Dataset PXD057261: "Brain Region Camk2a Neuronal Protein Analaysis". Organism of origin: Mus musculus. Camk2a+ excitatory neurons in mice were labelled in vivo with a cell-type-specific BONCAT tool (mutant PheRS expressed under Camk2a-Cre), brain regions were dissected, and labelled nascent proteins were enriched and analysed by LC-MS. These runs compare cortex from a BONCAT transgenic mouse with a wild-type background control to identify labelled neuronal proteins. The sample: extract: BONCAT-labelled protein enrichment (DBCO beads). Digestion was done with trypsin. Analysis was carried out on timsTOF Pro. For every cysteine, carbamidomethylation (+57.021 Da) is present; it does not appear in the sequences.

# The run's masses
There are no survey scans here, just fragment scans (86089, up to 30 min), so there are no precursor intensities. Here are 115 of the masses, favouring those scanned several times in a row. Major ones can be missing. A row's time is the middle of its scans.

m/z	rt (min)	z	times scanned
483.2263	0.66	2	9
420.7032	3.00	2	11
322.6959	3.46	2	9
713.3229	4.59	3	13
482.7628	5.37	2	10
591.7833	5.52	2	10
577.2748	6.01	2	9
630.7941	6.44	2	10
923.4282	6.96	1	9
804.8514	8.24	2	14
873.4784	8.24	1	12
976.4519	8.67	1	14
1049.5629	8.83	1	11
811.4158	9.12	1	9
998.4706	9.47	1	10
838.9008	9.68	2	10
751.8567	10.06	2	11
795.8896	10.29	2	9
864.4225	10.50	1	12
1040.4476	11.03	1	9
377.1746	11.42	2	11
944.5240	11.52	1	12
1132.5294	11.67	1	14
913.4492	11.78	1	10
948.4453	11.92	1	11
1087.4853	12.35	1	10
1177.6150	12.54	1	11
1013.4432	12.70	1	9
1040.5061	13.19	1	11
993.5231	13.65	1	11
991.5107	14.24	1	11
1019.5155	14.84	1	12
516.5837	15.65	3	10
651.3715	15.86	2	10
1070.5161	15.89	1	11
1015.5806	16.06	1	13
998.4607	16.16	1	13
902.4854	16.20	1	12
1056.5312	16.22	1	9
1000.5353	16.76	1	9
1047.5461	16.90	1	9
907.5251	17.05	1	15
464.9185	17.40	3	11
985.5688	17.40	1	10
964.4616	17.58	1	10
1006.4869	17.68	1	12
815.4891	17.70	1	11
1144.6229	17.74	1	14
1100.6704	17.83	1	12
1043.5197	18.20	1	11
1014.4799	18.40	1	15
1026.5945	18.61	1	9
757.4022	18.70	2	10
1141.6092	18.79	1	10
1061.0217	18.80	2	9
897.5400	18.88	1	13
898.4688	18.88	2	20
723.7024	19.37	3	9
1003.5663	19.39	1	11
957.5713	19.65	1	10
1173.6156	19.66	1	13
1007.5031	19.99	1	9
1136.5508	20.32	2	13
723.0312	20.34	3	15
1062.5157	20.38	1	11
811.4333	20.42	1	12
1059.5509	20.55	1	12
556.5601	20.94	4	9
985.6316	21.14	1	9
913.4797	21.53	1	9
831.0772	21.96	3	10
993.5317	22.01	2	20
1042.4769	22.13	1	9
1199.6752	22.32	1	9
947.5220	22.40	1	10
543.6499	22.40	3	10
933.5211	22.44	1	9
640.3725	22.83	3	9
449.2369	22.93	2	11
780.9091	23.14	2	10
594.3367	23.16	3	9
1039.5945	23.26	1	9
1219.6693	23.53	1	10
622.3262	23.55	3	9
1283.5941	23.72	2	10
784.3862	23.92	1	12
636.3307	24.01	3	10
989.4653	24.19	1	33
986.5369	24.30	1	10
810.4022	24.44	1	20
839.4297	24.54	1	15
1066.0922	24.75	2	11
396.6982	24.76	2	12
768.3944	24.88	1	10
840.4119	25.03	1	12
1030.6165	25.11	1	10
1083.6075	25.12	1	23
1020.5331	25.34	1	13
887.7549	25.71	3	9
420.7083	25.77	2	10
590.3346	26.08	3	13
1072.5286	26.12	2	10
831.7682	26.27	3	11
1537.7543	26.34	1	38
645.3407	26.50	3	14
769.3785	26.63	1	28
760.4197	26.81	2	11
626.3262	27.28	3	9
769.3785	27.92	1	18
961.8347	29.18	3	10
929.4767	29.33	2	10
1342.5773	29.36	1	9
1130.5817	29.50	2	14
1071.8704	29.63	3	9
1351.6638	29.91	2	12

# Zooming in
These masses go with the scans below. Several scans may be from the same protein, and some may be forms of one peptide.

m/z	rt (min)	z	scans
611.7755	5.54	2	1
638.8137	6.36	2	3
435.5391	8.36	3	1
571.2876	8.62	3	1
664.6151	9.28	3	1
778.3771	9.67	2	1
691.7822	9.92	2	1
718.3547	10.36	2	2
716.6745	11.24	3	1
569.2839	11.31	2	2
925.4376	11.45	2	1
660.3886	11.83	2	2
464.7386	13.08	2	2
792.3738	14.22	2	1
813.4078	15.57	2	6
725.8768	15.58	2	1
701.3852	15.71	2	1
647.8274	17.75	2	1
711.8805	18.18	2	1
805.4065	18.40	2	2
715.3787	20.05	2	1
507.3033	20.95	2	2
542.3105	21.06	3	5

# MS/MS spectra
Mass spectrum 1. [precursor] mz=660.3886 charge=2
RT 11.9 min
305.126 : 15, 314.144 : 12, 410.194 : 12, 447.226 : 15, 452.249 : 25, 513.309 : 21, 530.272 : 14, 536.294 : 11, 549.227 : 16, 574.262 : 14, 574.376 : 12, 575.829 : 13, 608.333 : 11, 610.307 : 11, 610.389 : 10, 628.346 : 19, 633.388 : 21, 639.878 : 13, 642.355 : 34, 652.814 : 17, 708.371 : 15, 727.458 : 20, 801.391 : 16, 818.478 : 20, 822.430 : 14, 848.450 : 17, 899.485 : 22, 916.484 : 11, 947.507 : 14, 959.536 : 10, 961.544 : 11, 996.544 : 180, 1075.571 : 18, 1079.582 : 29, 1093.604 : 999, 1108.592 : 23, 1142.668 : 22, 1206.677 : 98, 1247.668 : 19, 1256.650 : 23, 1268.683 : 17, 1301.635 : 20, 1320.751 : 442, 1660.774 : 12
Fragment matches: 513.309 -> y5 | 642.355 -> y6 | 899.485 -> y8 | 996.544 -> y9 | 1093.604 -> y10 | 1206.677 -> y11 | 1075.571 -> y10-H2O | 452.249 -> int(PPEK)
Proposed peptide: ILPPEKEGALPR (0.99)

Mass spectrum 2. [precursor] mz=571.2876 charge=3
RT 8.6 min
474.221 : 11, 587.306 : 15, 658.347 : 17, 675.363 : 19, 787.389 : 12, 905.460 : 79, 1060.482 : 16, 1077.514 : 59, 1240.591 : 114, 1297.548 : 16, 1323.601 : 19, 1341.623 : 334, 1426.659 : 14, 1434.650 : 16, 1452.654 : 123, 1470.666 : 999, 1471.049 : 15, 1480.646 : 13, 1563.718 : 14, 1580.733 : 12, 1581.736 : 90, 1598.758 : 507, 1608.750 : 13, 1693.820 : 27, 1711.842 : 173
Fragment matches: 675.363 -> y5 | 905.460 -> y7 | 1077.514 -> y9 | 1240.591 -> y10 | 1341.623 -> y11 | 1470.666 -> y12 | 1598.758 -> y13 | 474.221 -> y3-NH3 | 587.306 -> y4-NH3 | 658.347 -> y5-NH3 | 787.389 -> y6-NH3 | 1060.482 -> y9-NH3 | 1323.601 -> y11-H2O | 1452.654 -> y12-H2O | 1580.733 -> y13-H2O | 1581.736 -> y13-NH3 | 1711.842 -> precursor
Proposed peptide: IKETYGDTEAICRR (0.99)

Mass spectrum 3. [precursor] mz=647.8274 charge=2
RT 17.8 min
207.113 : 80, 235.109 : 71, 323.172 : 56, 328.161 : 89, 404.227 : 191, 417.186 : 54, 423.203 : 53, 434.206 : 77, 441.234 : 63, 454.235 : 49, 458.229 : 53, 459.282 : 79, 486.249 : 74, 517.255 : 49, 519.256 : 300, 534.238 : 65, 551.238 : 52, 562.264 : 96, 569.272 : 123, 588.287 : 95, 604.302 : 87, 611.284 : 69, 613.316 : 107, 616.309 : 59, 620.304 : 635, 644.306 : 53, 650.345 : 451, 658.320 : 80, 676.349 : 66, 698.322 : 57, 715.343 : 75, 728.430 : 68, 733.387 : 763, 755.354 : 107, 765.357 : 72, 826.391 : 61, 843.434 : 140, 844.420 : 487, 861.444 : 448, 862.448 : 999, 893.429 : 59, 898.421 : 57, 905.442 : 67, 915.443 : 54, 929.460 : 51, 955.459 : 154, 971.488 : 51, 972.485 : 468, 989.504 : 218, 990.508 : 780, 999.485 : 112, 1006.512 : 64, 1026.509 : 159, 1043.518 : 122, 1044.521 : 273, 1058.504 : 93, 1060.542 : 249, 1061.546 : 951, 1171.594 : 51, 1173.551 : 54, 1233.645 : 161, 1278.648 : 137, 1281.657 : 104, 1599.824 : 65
Fragment matches: 404.227 -> y3 | 519.256 -> y4 | 620.304 -> y5 | 733.387 -> y6 | 861.444 -> y7 | 989.504 -> y8 | 1060.542 -> y9 | 235.109 -> b2 | 434.206 -> b4 | 562.264 -> b5 | 843.434 -> y7-H2O | 844.420 -> y7-NH3 | 971.488 -> y8-H2O | 972.485 -> y8-NH3 | 486.249 -> y8-H2O 2+ | 1043.518 -> y9-NH3 | 658.320 -> b6-NH3 | 207.113 -> a2 | 328.161 -> int(AQQ)
Proposed peptide: AYAQQLTDWAK (0.99)

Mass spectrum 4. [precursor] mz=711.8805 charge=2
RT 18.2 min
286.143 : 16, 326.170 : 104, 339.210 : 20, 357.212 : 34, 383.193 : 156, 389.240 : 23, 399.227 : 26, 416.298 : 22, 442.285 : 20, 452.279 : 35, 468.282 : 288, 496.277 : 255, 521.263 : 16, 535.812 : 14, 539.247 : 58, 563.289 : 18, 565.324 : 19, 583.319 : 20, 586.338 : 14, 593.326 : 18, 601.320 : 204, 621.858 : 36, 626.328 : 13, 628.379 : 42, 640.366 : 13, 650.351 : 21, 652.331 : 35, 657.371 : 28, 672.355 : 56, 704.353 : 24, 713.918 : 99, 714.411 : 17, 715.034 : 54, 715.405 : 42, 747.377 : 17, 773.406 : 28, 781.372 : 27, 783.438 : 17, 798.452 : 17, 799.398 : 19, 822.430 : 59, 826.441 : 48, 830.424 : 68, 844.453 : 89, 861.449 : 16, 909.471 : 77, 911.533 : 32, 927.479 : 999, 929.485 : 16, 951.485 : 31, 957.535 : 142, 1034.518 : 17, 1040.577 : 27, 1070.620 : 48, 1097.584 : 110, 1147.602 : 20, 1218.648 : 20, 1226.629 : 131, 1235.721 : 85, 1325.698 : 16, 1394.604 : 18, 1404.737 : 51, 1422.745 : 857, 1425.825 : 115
Fragment matches: 389.240 -> y3 | 601.320 -> y5 | 672.355 -> y6 | 773.406 -> y7 | 830.424 -> y8 | 927.479 -> y9 | 1097.584 -> y11 | 1226.629 -> y12 | 1325.698 -> y13 | 326.170 -> b3 | 383.193 -> b4 | 496.277 -> b5 | 593.326 -> b6 | 650.351 -> b7 | 822.430 -> b9 | 1034.518 -> b11 | 1147.602 -> b12 | 909.471 -> y9-H2O | 468.282 -> a5 | 1422.745 -> precursor | 399.227 -> int(VEGL) | 539.247 -> int(PGTAPD)
Proposed peptide: PVEGLPGTAPDLEK (0.99)

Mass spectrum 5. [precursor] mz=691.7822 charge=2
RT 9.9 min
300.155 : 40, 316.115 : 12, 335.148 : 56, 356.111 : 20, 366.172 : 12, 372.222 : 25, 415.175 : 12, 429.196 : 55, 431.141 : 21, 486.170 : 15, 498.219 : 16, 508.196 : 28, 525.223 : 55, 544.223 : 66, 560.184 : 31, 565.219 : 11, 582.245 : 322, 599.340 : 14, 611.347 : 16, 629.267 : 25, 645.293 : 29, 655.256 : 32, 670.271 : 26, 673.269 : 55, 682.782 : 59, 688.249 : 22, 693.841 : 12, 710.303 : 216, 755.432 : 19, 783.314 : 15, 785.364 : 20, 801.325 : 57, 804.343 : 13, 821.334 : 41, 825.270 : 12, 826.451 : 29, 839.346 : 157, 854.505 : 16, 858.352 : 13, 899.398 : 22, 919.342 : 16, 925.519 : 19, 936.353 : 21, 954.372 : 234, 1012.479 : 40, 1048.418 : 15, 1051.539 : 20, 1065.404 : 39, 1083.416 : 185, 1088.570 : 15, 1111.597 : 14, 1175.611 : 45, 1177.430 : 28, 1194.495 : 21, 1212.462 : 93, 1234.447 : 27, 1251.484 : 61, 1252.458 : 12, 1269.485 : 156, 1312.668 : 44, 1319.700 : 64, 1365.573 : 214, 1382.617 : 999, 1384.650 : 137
Fragment matches: 335.148 -> y2 | 525.223 -> y3 | 582.245 -> y4 | 710.303 -> y5 | 839.346 -> y6 | 954.372 -> y7 | 1083.416 -> y8 | 1212.462 -> y9 | 1269.485 -> y10 | 300.155 -> b3 | 429.196 -> b4 | 544.223 -> b5 | 673.269 -> b6 | 801.325 -> b7 | 858.352 -> b8 | 1048.418 -> b9 | 508.196 -> y3-NH3 | 565.219 -> y4-NH3 | 821.334 -> y6-H2O | 936.353 -> y7-H2O | 1065.404 -> y8-H2O | 1252.458 -> y10-NH3 | 655.256 -> b6-H2O | 783.314 -> b7-H2O | 682.782 -> precursor-H2O 2+ | 316.115 -> int(GEE) | 431.141 -> int(GEED)
Proposed peptide: LGEEDEQGW(+3.99)CR (0.90)

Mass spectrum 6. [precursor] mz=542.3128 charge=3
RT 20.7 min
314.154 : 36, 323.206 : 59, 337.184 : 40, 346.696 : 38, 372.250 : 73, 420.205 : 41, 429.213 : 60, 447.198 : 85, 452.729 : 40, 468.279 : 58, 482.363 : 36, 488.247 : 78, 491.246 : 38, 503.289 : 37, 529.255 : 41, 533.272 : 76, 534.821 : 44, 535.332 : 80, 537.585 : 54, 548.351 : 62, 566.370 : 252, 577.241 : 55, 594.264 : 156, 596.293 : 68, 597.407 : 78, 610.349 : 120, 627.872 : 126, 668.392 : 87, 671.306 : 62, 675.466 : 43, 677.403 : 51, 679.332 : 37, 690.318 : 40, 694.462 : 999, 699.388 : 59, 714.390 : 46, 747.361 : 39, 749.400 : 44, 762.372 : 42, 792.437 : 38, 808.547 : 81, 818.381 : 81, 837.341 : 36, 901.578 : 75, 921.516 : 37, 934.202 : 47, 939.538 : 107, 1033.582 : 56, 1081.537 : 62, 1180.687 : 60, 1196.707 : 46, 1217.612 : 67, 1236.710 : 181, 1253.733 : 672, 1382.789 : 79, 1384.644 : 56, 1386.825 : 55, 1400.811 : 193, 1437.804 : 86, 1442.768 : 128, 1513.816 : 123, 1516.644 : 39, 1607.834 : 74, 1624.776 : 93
Fragment matches: 597.407 -> y5 | 694.462 -> y6 | 1196.707 -> y10 | 1253.733 -> y11 | 1400.811 -> y12 | 429.213 -> b4 | 671.306 -> b6 | 818.381 -> b7 | 1236.710 -> y11-NH3 | 323.206 -> int(PPK) | 447.198 -> int(FGQN) | 548.351 -> int(PPKKP)
Proposed peptide: (-17.03)-QIFGQNFIPPKKPK (0.99)

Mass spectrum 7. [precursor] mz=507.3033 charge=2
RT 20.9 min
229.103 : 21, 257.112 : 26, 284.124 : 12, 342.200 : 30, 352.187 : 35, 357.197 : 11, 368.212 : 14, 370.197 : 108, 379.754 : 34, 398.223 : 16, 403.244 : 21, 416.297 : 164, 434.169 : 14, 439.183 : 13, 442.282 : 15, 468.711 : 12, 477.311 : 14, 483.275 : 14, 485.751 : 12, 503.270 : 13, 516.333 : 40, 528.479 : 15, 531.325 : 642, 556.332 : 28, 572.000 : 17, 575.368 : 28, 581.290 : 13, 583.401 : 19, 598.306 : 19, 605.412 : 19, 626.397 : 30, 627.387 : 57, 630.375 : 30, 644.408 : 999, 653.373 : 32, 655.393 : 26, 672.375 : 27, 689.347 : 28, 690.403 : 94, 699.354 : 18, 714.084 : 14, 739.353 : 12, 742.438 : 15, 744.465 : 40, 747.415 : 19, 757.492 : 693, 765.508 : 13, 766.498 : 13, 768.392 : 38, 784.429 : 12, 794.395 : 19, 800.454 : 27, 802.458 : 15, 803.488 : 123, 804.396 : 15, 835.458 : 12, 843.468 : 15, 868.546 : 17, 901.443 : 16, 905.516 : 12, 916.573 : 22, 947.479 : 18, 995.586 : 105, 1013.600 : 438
Fragment matches: 416.297 -> y3 | 531.325 -> y4 | 644.408 -> y5 | 757.492 -> y6 | 257.112 -> b2 | 370.197 -> b3 | 483.275 -> b4 | 598.306 -> b5 | 626.397 -> y5-H2O | 627.387 -> y5-NH3 | 352.187 -> b3-H2O | 342.200 -> a3 | 1013.600 -> precursor
Proposed peptide: (+27.99)-EVLLDIKR (0.55) or anything else (0.45)

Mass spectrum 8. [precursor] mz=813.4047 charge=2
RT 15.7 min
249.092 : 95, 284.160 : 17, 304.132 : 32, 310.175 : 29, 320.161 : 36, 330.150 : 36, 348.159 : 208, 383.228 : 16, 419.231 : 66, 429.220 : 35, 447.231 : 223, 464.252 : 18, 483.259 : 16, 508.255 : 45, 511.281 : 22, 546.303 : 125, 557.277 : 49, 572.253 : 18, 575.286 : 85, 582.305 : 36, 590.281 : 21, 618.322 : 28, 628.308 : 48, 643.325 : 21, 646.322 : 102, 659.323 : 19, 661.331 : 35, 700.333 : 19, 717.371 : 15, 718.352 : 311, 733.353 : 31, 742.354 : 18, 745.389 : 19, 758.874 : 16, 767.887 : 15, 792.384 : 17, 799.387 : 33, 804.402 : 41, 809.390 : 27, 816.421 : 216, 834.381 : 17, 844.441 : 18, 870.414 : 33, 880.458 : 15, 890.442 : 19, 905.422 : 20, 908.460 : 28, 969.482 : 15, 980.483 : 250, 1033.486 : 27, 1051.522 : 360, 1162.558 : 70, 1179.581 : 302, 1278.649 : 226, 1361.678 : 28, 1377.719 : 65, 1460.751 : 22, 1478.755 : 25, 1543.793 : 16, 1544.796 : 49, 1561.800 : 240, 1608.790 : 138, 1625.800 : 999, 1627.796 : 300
Fragment matches: 310.175 -> y2 | 546.303 -> y4 | 661.331 -> y5 | 718.352 -> y6 | 980.483 -> y8 | 1051.522 -> y9 | 1278.649 -> y11 | 1377.719 -> y12 | 1478.755 -> y13 | 249.092 -> b2 | 348.159 -> b3 | 447.231 -> b4 | 575.286 -> b5 | 646.322 -> b6 | 809.390 -> b7 | 908.460 -> b8 | 1179.581 -> b11 | 643.325 -> y5-H2O | 700.333 -> y6-H2O | 1460.751 -> y13-H2O | 284.160 -> b3-CH4SO | 330.150 -> b3-H2O | 383.228 -> b4-CH4SO | 429.220 -> b4-H2O | 557.277 -> b5-H2O | 628.308 -> b6-H2O | 745.389 -> b7-CH4SO | 890.442 -> b8-H2O | 1162.558 -> b11-NH3 | 320.161 -> a3 | 419.231 -> a4 | 880.458 -> a8 | 804.402 -> precursor-H2O 2+ | 1625.800 -> precursor
Proposed peptide: M(+15.99)TVVQAYVGDVHYK (0.99)

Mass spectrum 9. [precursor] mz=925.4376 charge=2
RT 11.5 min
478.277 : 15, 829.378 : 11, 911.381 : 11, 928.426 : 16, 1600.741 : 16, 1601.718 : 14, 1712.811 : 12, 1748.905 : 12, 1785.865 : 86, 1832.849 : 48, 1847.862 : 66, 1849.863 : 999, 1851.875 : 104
Fragment matches: 1712.811 -> y14 | 478.277 -> b4 | 829.378 -> b14-H2O 2+ | 1849.863 -> precursor
Proposed peptide: HLNLAENSSYM(+15.99)HVYR (0.60) or anything else (0.40)

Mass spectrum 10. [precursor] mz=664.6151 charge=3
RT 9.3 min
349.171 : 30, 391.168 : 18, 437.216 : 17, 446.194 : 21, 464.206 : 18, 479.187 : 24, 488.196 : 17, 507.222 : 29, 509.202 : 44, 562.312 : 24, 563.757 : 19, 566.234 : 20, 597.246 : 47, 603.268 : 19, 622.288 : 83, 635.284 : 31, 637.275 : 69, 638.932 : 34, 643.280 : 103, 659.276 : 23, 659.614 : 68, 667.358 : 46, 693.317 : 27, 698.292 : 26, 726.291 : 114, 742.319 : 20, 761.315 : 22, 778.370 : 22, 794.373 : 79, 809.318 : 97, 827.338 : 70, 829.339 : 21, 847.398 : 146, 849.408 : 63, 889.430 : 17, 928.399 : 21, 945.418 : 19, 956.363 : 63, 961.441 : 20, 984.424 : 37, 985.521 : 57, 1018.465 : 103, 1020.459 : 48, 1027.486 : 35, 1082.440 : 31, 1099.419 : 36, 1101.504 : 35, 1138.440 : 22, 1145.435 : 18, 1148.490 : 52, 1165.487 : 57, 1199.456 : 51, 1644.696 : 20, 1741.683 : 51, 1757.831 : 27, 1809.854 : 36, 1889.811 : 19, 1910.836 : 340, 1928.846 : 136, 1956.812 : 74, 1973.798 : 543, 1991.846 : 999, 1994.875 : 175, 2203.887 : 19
Fragment matches: 349.171 -> y3 | 509.202 -> y4 | 622.288 -> y5 | 693.317 -> y6 | 847.398 -> y8 | 961.441 -> y9 | 1018.465 -> y10 | 1165.487 -> y11 | 698.292 -> y13 2+ | 1741.683 -> y16 | 437.216 -> b4 | 597.246 -> b5 | 726.291 -> b6 | 827.338 -> b7 | 1145.435 -> b10 | 742.319 -> b14 2+ | 1101.504 -> y11-CH4SO | 809.318 -> b7-H2O | 956.363 -> b8-H2O | 1199.456 -> b11-NH3 | 643.280 -> precursor-CH4SO 3+
Proposed peptide: HLDACETM(+15.99)GNAT(-18.01)AICSDK (0.50) or anything else (0.50)

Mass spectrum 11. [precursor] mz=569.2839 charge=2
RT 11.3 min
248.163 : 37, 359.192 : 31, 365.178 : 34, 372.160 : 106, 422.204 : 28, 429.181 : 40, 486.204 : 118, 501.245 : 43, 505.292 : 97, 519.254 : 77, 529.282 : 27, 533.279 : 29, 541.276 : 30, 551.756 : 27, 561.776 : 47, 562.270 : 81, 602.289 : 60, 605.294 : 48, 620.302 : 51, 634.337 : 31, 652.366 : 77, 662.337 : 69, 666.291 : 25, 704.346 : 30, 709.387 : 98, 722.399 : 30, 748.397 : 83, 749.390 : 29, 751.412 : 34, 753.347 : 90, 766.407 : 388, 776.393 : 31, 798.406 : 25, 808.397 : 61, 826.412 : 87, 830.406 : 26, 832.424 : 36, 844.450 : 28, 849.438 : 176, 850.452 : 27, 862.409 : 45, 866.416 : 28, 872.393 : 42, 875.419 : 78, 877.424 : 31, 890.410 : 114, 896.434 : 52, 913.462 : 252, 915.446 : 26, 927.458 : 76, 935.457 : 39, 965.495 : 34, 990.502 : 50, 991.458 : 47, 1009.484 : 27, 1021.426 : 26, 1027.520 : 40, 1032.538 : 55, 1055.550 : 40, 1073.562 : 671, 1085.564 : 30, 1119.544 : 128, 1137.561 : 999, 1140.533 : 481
Fragment matches: 248.163 -> y2 | 505.292 -> y4 | 652.366 -> y5 | 709.387 -> y6 | 766.407 -> y7 | 913.462 -> y8 | 372.160 -> b3 | 429.181 -> b4 | 486.204 -> b5 | 890.410 -> b8 | 991.458 -> b9 | 359.192 -> y3-H2O | 748.397 -> y7-H2O | 749.390 -> y7-NH3 | 896.434 -> y8-NH3 | 1009.484 -> y9-NH3 | 422.204 -> b5-CH4SO | 826.412 -> b8-CH4SO | 872.393 -> b8-H2O | 927.458 -> b9-CH4SO | 862.409 -> a8 | 1137.561 -> precursor
Proposed peptide: (-17.03)-QIM(+15.99)GGFKETK (0.99)

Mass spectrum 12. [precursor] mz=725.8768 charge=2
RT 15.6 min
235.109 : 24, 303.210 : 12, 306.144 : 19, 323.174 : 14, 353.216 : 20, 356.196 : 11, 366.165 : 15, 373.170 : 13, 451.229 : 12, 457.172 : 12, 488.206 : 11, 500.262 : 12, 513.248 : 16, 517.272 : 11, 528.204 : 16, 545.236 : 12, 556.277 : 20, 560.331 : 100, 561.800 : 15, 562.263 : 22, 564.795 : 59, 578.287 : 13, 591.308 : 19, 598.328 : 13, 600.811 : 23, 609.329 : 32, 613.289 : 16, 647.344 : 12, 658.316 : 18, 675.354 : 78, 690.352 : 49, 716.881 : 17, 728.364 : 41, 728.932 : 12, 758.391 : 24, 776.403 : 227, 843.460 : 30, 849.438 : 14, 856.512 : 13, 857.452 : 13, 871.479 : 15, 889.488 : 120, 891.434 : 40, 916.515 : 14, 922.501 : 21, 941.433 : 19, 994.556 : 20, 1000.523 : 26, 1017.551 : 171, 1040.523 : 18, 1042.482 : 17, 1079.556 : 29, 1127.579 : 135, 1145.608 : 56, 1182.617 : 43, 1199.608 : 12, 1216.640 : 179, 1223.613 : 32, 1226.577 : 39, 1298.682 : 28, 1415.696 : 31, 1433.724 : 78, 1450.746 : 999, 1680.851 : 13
Relative to scan 3, this peptide measures about 156.10 Da heavier. The peaks in common include that scan's b2 and b5. Shifted by that mass: scan 3's y3 to 560.331 (y4 here), y6 to 889.488 (y7 here), y7 to 1017.551 (y8 here), y8 to 1145.608 (y9 here), y9 to 1216.640 (y10 here).
Fragment matches: 303.210 -> y2 | 560.331 -> y4 | 889.488 -> y7 | 1017.551 -> y8 | 1145.608 -> y9 | 1216.640 -> y10 | 690.352 -> y11 2+ | 235.109 -> b2 | 306.144 -> b3 | 562.263 -> b5 | 675.354 -> b6 | 776.403 -> b7 | 891.434 -> b8 | 871.479 -> y7-H2O | 1000.523 -> y8-NH3 | 1127.579 -> y9-H2O | 564.795 -> y9-NH3 2+ | 1199.608 -> y10-NH3 | 545.236 -> b5-NH3 | 658.316 -> b6-NH3 | 758.391 -> b7-H2O | 716.881 -> precursor-H2O 2+ | 1450.746 -> precursor
Proposed peptide: AYAQQLTDWAKR (0.99)

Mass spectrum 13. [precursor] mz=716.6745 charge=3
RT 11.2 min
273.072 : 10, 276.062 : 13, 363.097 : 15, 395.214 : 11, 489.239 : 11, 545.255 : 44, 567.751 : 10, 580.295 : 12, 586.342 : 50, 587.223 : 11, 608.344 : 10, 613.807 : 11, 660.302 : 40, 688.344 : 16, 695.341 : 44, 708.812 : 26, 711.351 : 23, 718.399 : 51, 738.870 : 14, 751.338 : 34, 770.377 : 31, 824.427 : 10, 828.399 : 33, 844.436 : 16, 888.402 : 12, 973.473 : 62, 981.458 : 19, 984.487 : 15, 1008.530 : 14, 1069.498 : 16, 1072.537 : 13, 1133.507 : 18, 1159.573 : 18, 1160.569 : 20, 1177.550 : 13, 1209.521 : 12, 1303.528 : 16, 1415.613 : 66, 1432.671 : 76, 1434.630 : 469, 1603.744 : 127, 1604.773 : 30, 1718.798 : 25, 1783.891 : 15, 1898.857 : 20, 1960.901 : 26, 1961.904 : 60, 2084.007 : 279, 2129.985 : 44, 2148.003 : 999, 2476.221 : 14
Fragment matches: 751.338 -> y7 | 888.402 -> y8 | 1133.507 -> y11 | 1603.744 -> y15 | 1718.798 -> y16 | 1961.904 -> y18 | 981.458 -> y18 2+ | 545.255 -> b5 | 1159.573 -> b11 | 580.295 -> b11 2+ | 1069.498 -> y11-CH4SO | 1898.857 -> b18-H2O | 695.341 -> precursor-CH4SO 3+ | 2148.003 -> precursor | 1160.569 -> b11 isotope
Proposed peptide: SVDKDPM(+15.99)LLSGTHVM(+15.99)EGSGR (0.90)

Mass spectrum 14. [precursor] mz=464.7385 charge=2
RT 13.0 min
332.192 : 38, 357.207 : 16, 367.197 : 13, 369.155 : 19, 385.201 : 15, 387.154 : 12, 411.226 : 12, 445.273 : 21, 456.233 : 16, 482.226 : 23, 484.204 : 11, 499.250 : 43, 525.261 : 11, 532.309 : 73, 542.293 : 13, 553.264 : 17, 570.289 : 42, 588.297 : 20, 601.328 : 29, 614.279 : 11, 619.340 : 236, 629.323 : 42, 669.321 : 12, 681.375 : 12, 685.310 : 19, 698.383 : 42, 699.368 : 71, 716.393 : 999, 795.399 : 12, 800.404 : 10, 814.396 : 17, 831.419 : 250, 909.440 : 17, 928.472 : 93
Fragment matches: 332.192 -> y3 | 445.273 -> y4 | 532.309 -> y5 | 619.340 -> y6 | 716.393 -> y7 | 831.419 -> y8 | 484.204 -> b5 | 601.328 -> y6-H2O | 698.383 -> y7-H2O | 699.368 -> y7-NH3 | 814.396 -> y8-NH3 | 928.472 -> precursor | 499.250 -> int(PSSIN) | 570.289 -> int(PSSINA)
Proposed peptide: PDPSSINAK (0.99)

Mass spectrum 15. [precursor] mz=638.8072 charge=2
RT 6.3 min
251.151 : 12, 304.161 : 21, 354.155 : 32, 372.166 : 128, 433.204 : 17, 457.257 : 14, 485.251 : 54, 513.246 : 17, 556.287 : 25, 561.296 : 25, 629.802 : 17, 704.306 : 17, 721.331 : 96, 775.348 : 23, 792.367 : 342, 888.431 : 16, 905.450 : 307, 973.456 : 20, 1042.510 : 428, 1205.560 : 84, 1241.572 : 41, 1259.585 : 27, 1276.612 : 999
Fragment matches: 304.161 -> y2 | 433.204 -> y3 | 561.296 -> y4 | 721.331 -> y5 | 792.367 -> y6 | 905.450 -> y7 | 1042.510 -> y8 | 372.166 -> b3 | 485.251 -> b4 | 556.287 -> b5 | 973.456 -> b8 | 704.306 -> y5-NH3 | 888.431 -> y7-NH3 | 513.246 -> y8-NH3 2+ | 354.155 -> b3-H2O | 457.257 -> a4 | 629.802 -> precursor-H2O 2+ | 1276.612 -> precursor | 251.151 -> int(HL)
Proposed peptide: AYHLACKEER (0.99)

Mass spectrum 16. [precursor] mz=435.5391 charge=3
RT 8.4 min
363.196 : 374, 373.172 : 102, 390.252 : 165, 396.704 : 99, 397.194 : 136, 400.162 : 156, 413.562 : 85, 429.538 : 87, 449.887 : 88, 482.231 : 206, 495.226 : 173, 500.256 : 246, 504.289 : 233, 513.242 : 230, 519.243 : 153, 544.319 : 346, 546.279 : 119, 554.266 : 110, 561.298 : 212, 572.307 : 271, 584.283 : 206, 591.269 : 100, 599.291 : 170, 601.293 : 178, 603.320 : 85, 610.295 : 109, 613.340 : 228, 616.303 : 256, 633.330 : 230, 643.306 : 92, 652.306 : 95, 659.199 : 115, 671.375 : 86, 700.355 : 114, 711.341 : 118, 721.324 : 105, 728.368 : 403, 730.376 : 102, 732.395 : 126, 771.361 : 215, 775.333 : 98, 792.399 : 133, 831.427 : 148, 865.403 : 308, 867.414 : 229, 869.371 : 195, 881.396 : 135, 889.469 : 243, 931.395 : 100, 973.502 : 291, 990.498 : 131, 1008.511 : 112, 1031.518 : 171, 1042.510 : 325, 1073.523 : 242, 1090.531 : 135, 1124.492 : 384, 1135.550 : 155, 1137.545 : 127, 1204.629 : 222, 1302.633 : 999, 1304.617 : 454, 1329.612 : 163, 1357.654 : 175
Fragment matches: 561.298 -> y4 | 721.324 -> y5 | 1042.510 -> y8 | 400.162 -> b3 | 513.242 -> b4 | 584.283 -> b5 | 775.333 -> y6-NH3 | 429.538 -> precursor-H2O 3+
Proposed peptide: (+27.99)-AYHLACKEER (0.25) or anything else (0.75)

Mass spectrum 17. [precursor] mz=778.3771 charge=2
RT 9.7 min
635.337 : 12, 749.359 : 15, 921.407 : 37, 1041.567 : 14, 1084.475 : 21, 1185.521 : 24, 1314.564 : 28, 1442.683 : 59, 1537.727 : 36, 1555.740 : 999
Compared with scan 2, the neutral mass is about 156.10 Da lighter. Shifted by that mass: that scan's y7 to 749.359 (y6 here), y9 to 921.407 (y8 here), y10 to 1084.475 (y9 here), y11 to 1185.521 (y10 here), y12 to 1314.564 (y11 here).
Fragment matches: 749.359 -> y6 | 921.407 -> y8 | 1084.475 -> y9 | 1185.521 -> y10 | 1314.564 -> y11 | 1442.683 -> y12 | 635.337 -> b5 | 1555.740 -> precursor
Proposed peptide: IKETYGDTEAICR (0.99)

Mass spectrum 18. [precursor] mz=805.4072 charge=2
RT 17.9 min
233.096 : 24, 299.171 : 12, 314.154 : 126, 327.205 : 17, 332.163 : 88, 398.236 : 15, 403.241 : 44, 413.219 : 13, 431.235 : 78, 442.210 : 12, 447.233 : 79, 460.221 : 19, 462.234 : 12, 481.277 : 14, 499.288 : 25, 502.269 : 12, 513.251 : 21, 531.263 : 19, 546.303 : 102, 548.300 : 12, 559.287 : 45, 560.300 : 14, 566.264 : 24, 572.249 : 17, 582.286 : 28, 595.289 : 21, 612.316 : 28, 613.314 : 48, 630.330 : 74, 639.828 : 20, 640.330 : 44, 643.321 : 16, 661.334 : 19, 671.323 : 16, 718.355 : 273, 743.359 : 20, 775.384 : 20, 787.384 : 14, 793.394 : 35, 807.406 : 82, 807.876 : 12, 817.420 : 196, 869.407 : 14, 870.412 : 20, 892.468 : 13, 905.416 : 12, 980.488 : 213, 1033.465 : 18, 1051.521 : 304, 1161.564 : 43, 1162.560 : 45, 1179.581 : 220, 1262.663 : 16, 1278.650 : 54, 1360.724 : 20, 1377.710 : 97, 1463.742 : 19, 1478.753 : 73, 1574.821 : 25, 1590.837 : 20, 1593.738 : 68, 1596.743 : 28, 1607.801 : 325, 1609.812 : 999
Against scan 8, the neutral mass is about 16.00 Da lighter. Shared peaks include scan 8's y4, y5, y6, y8, y9, y11, y12 and y13. Shifted by that mass: scan 8's b2 to 233.096, b3 to 332.163, b4 to 431.235, b5 to 559.287, b6 to 630.330.
Fragment matches: 447.233 -> y3 | 546.303 -> y4 | 661.334 -> y5 | 718.355 -> y6 | 817.420 -> y7 | 980.488 -> y8 | 1051.521 -> y9 | 1179.581 -> y10 | 1278.650 -> y11 | 639.828 -> y11 2+ | 1377.710 -> y12 | 1478.753 -> y13 | 233.096 -> b2 | 332.163 -> b3 | 431.235 -> b4 | 559.287 -> b5 | 630.330 -> b6 | 793.394 -> b7 | 892.468 -> b8 | 643.321 -> y5-H2O | 1161.564 -> y10-H2O | 1162.560 -> y10-NH3 | 314.154 -> b3-H2O | 413.219 -> b4-H2O | 612.316 -> b6-H2O | 775.384 -> b7-H2O | 403.241 -> a4 | 1609.812 -> precursor | 299.171 -> int(VQA) | 327.205 -> int(VVQ) | 462.234 -> int(VQAY)
Proposed peptide: MTVVQAYVGDVHYK (0.99)

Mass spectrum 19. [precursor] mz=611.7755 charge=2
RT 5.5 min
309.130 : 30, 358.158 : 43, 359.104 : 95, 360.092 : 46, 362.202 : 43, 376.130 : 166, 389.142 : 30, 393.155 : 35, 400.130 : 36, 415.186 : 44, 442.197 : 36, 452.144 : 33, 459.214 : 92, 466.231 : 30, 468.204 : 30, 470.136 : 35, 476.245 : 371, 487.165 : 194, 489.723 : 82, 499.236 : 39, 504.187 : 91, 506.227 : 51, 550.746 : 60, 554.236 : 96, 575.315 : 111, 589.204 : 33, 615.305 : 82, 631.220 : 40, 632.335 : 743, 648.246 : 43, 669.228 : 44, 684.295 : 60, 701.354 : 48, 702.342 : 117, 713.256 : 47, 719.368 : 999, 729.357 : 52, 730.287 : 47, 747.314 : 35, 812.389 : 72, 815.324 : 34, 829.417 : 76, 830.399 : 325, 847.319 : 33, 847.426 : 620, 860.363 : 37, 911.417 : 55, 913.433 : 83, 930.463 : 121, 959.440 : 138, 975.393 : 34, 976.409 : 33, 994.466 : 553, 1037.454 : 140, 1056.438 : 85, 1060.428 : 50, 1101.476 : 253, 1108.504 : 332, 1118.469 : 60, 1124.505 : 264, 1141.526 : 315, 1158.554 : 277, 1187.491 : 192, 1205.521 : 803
Fragment matches: 362.202 -> y3 | 476.245 -> y4 | 575.315 -> y5 | 632.335 -> y6 | 719.368 -> y7 | 847.426 -> y8 | 994.466 -> y9 | 1108.504 -> y10 | 376.130 -> b3 | 504.187 -> b4 | 648.246 -> b6 | 747.314 -> b7 | 975.393 -> b9 | 459.214 -> y4-NH3 | 615.305 -> y6-NH3 | 701.354 -> y7-H2O | 702.342 -> y7-NH3 | 829.417 -> y8-H2O | 830.399 -> y8-NH3 | 930.463 -> y9-CH4SO | 359.104 -> b3-NH3 | 487.165 -> b4-NH3 | 631.220 -> b6-NH3 | 730.287 -> b7-NH3
Proposed peptide: NNM(+15.99)QSGVNNTK (0.99)

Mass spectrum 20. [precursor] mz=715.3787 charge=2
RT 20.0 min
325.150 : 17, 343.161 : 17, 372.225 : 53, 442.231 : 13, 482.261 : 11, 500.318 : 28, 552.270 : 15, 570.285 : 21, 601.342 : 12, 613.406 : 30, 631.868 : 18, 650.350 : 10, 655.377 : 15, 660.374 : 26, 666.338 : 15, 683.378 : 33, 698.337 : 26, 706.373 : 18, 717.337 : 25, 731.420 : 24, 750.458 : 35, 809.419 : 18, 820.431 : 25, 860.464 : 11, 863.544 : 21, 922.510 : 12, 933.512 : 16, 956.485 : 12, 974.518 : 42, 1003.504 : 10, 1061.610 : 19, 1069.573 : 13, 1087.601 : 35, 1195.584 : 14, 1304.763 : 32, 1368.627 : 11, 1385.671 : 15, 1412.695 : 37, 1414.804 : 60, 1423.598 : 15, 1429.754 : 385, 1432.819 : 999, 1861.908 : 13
Fragment matches: 731.420 -> y6 | 860.464 -> y7 | 974.518 -> y8 | 1087.601 -> y9 | 343.161 -> b3 | 570.285 -> b5 | 1069.573 -> y9-H2O | 325.150 -> b3-H2O | 552.270 -> b5-H2O | 706.373 -> precursor-H2O 2+ | 1429.754 -> precursor
Proposed peptide: (+27.99)-NSLLNEDLEKVK (0.30) or anything else (0.70)

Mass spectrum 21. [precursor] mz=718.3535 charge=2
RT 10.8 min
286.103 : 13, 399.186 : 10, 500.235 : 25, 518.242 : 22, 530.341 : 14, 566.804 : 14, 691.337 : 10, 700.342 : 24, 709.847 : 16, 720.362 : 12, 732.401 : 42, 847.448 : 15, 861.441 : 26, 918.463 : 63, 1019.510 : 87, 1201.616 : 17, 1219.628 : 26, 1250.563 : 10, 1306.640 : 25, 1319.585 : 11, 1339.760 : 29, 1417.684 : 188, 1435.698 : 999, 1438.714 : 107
Fragment matches: 530.341 -> y4 | 732.401 -> y6 | 861.441 -> y7 | 918.463 -> y8 | 1019.510 -> y9 | 566.804 -> y10 2+ | 1219.628 -> y11 | 518.242 -> b5 | 1201.616 -> y11-H2O | 286.103 -> b3-H2O | 399.186 -> b4-H2O | 500.235 -> b5-H2O | 709.847 -> precursor-NH3 2+ | 1435.698 -> precursor
Proposed peptide: ESSLTGESDQVRK (0.99)

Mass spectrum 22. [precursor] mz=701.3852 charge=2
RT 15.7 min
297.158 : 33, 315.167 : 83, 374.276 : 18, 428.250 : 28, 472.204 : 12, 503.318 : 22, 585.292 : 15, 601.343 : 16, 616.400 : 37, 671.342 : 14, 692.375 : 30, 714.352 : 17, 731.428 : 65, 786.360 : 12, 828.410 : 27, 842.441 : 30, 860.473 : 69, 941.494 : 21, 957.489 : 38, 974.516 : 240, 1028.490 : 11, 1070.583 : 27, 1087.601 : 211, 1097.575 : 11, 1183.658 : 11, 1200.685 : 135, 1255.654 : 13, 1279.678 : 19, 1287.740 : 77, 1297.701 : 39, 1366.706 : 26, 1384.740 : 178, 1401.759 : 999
Fragment matches: 374.276 -> y3 | 503.318 -> y4 | 616.400 -> y5 | 731.428 -> y6 | 860.473 -> y7 | 974.516 -> y8 | 1087.601 -> y9 | 1200.685 -> y10 | 315.167 -> b3 | 428.250 -> b4 | 671.342 -> b6 | 786.360 -> b7 | 1028.490 -> b9 | 1255.654 -> b11 | 957.489 -> y8-NH3 | 1070.583 -> y9-NH3 | 1183.658 -> y10-NH3 | 297.158 -> b3-H2O | 692.375 -> precursor-H2O 2+ | 1401.759 -> precursor | 472.204 -> int(LNED)
Proposed peptide: NSLLNEDLEKVK (0.99)

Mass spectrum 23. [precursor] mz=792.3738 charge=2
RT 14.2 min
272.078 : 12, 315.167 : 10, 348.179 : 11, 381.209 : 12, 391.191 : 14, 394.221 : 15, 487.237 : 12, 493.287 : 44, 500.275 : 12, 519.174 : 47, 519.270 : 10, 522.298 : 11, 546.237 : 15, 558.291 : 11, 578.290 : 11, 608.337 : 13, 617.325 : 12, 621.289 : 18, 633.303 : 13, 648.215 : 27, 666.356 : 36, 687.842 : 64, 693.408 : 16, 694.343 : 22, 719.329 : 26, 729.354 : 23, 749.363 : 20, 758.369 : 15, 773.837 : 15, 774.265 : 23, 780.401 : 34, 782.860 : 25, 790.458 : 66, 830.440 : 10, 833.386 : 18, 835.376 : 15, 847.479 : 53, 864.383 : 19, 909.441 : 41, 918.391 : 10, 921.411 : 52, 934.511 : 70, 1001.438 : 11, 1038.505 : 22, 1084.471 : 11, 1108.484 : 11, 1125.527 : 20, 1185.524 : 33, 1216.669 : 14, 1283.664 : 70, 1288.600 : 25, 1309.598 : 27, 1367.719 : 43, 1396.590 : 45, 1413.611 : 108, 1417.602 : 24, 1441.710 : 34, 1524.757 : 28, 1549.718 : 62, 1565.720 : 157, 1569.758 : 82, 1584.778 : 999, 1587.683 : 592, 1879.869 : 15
Fragment matches: 519.270 -> y4 | 749.363 -> y6 | 864.383 -> y7 | 921.411 -> y8 | 1084.471 -> y9 | 1185.524 -> y10 | 500.275 -> b4 | 835.376 -> b7 | 381.209 -> b3-H2O
Proposed peptide: (+27.99)-IKETYGDTEAICR (0.35) or anything else (0.65)

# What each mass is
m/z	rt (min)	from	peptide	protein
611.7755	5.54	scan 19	NNM(+15.99)QSGVNNTK	Ndufs4
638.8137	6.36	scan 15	AYHLACKEER	Pacsin1
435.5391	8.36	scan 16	(+27.99)-AYHLACKEER (only a guess)	Pacsin1, if the peptide is right
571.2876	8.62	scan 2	IKETYGDTEAICRR	Atp2b2
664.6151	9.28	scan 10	HLDACETM(+15.99)GNAT(-18.01)AICSDK (uncertain)	Atp2b2 (or a close relative), if the peptide is right
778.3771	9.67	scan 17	IKETYGDTEAICR	Atp2b2
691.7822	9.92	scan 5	LGEEDEQGW(+3.99)CR	Pacsin1
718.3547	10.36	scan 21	ESSLTGESDQVRK	Atp2b2
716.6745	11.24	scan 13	SVDKDPM(+15.99)LLSGTHVM(+15.99)EGSGR	Atp2b2
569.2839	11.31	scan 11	(-17.03)-QIM(+15.99)GGFKETK	Pacsin1
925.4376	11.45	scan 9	HLNLAENSSYM(+15.99)HVYR (uncertain)	Pacsin1, if the peptide is right
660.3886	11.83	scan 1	ILPPEKEGALPR	Atp2b2
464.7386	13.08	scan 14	PDPSSINAK	Atp2b2
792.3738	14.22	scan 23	(+27.99)-IKETYGDTEAICR (only a guess)	Atp2b2, if the peptide is right
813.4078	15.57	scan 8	M(+15.99)TVVQAYVGDVHYK	Atp2b2
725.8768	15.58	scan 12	AYAQQLTDWAKR	Pacsin1
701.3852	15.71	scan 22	NSLLNEDLEKVK	Pacsin1
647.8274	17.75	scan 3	AYAQQLTDWAK	Pacsin1
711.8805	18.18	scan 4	PVEGLPGTAPDLEK	Atp2b2
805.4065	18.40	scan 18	MTVVQAYVGDVHYK	Atp2b2
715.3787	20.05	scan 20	(+27.99)-NSLLNEDLEKVK (only a guess)	Pacsin1, if the peptide is right
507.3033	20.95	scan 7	(+27.99)-EVLLDIKR (uncertain)	Pacsin1, if the peptide is right
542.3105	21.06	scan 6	(-17.03)-QIFGQNFIPPKKPK	Atp2b2

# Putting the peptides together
- Scans 1, 2, 4, 6, 8, 13, 14, 17, 18 and 21: 9 peptides of Plasma membrane calcium-transporting ATPase 2 (Atp2b2, Q9R0K7). These scans cover residues 46-59, 64-77, 80-93, 238-270, 464-477, 480-488 and 507-518 of its 1198 residues. Scans 10 and 23 may belong here too.
- Scans 3, 5, 11, 12, 15 and 22: 6 peptides of Protein kinase C and casein kinase substrate in neurons protein 1 (Pacsin1, Q61644). These scans cover residues 52-63, 100-111, 121-130, 156-165 and 412-422 of its 441 residues. Scans 7, 9, 16 and 20 may belong here too.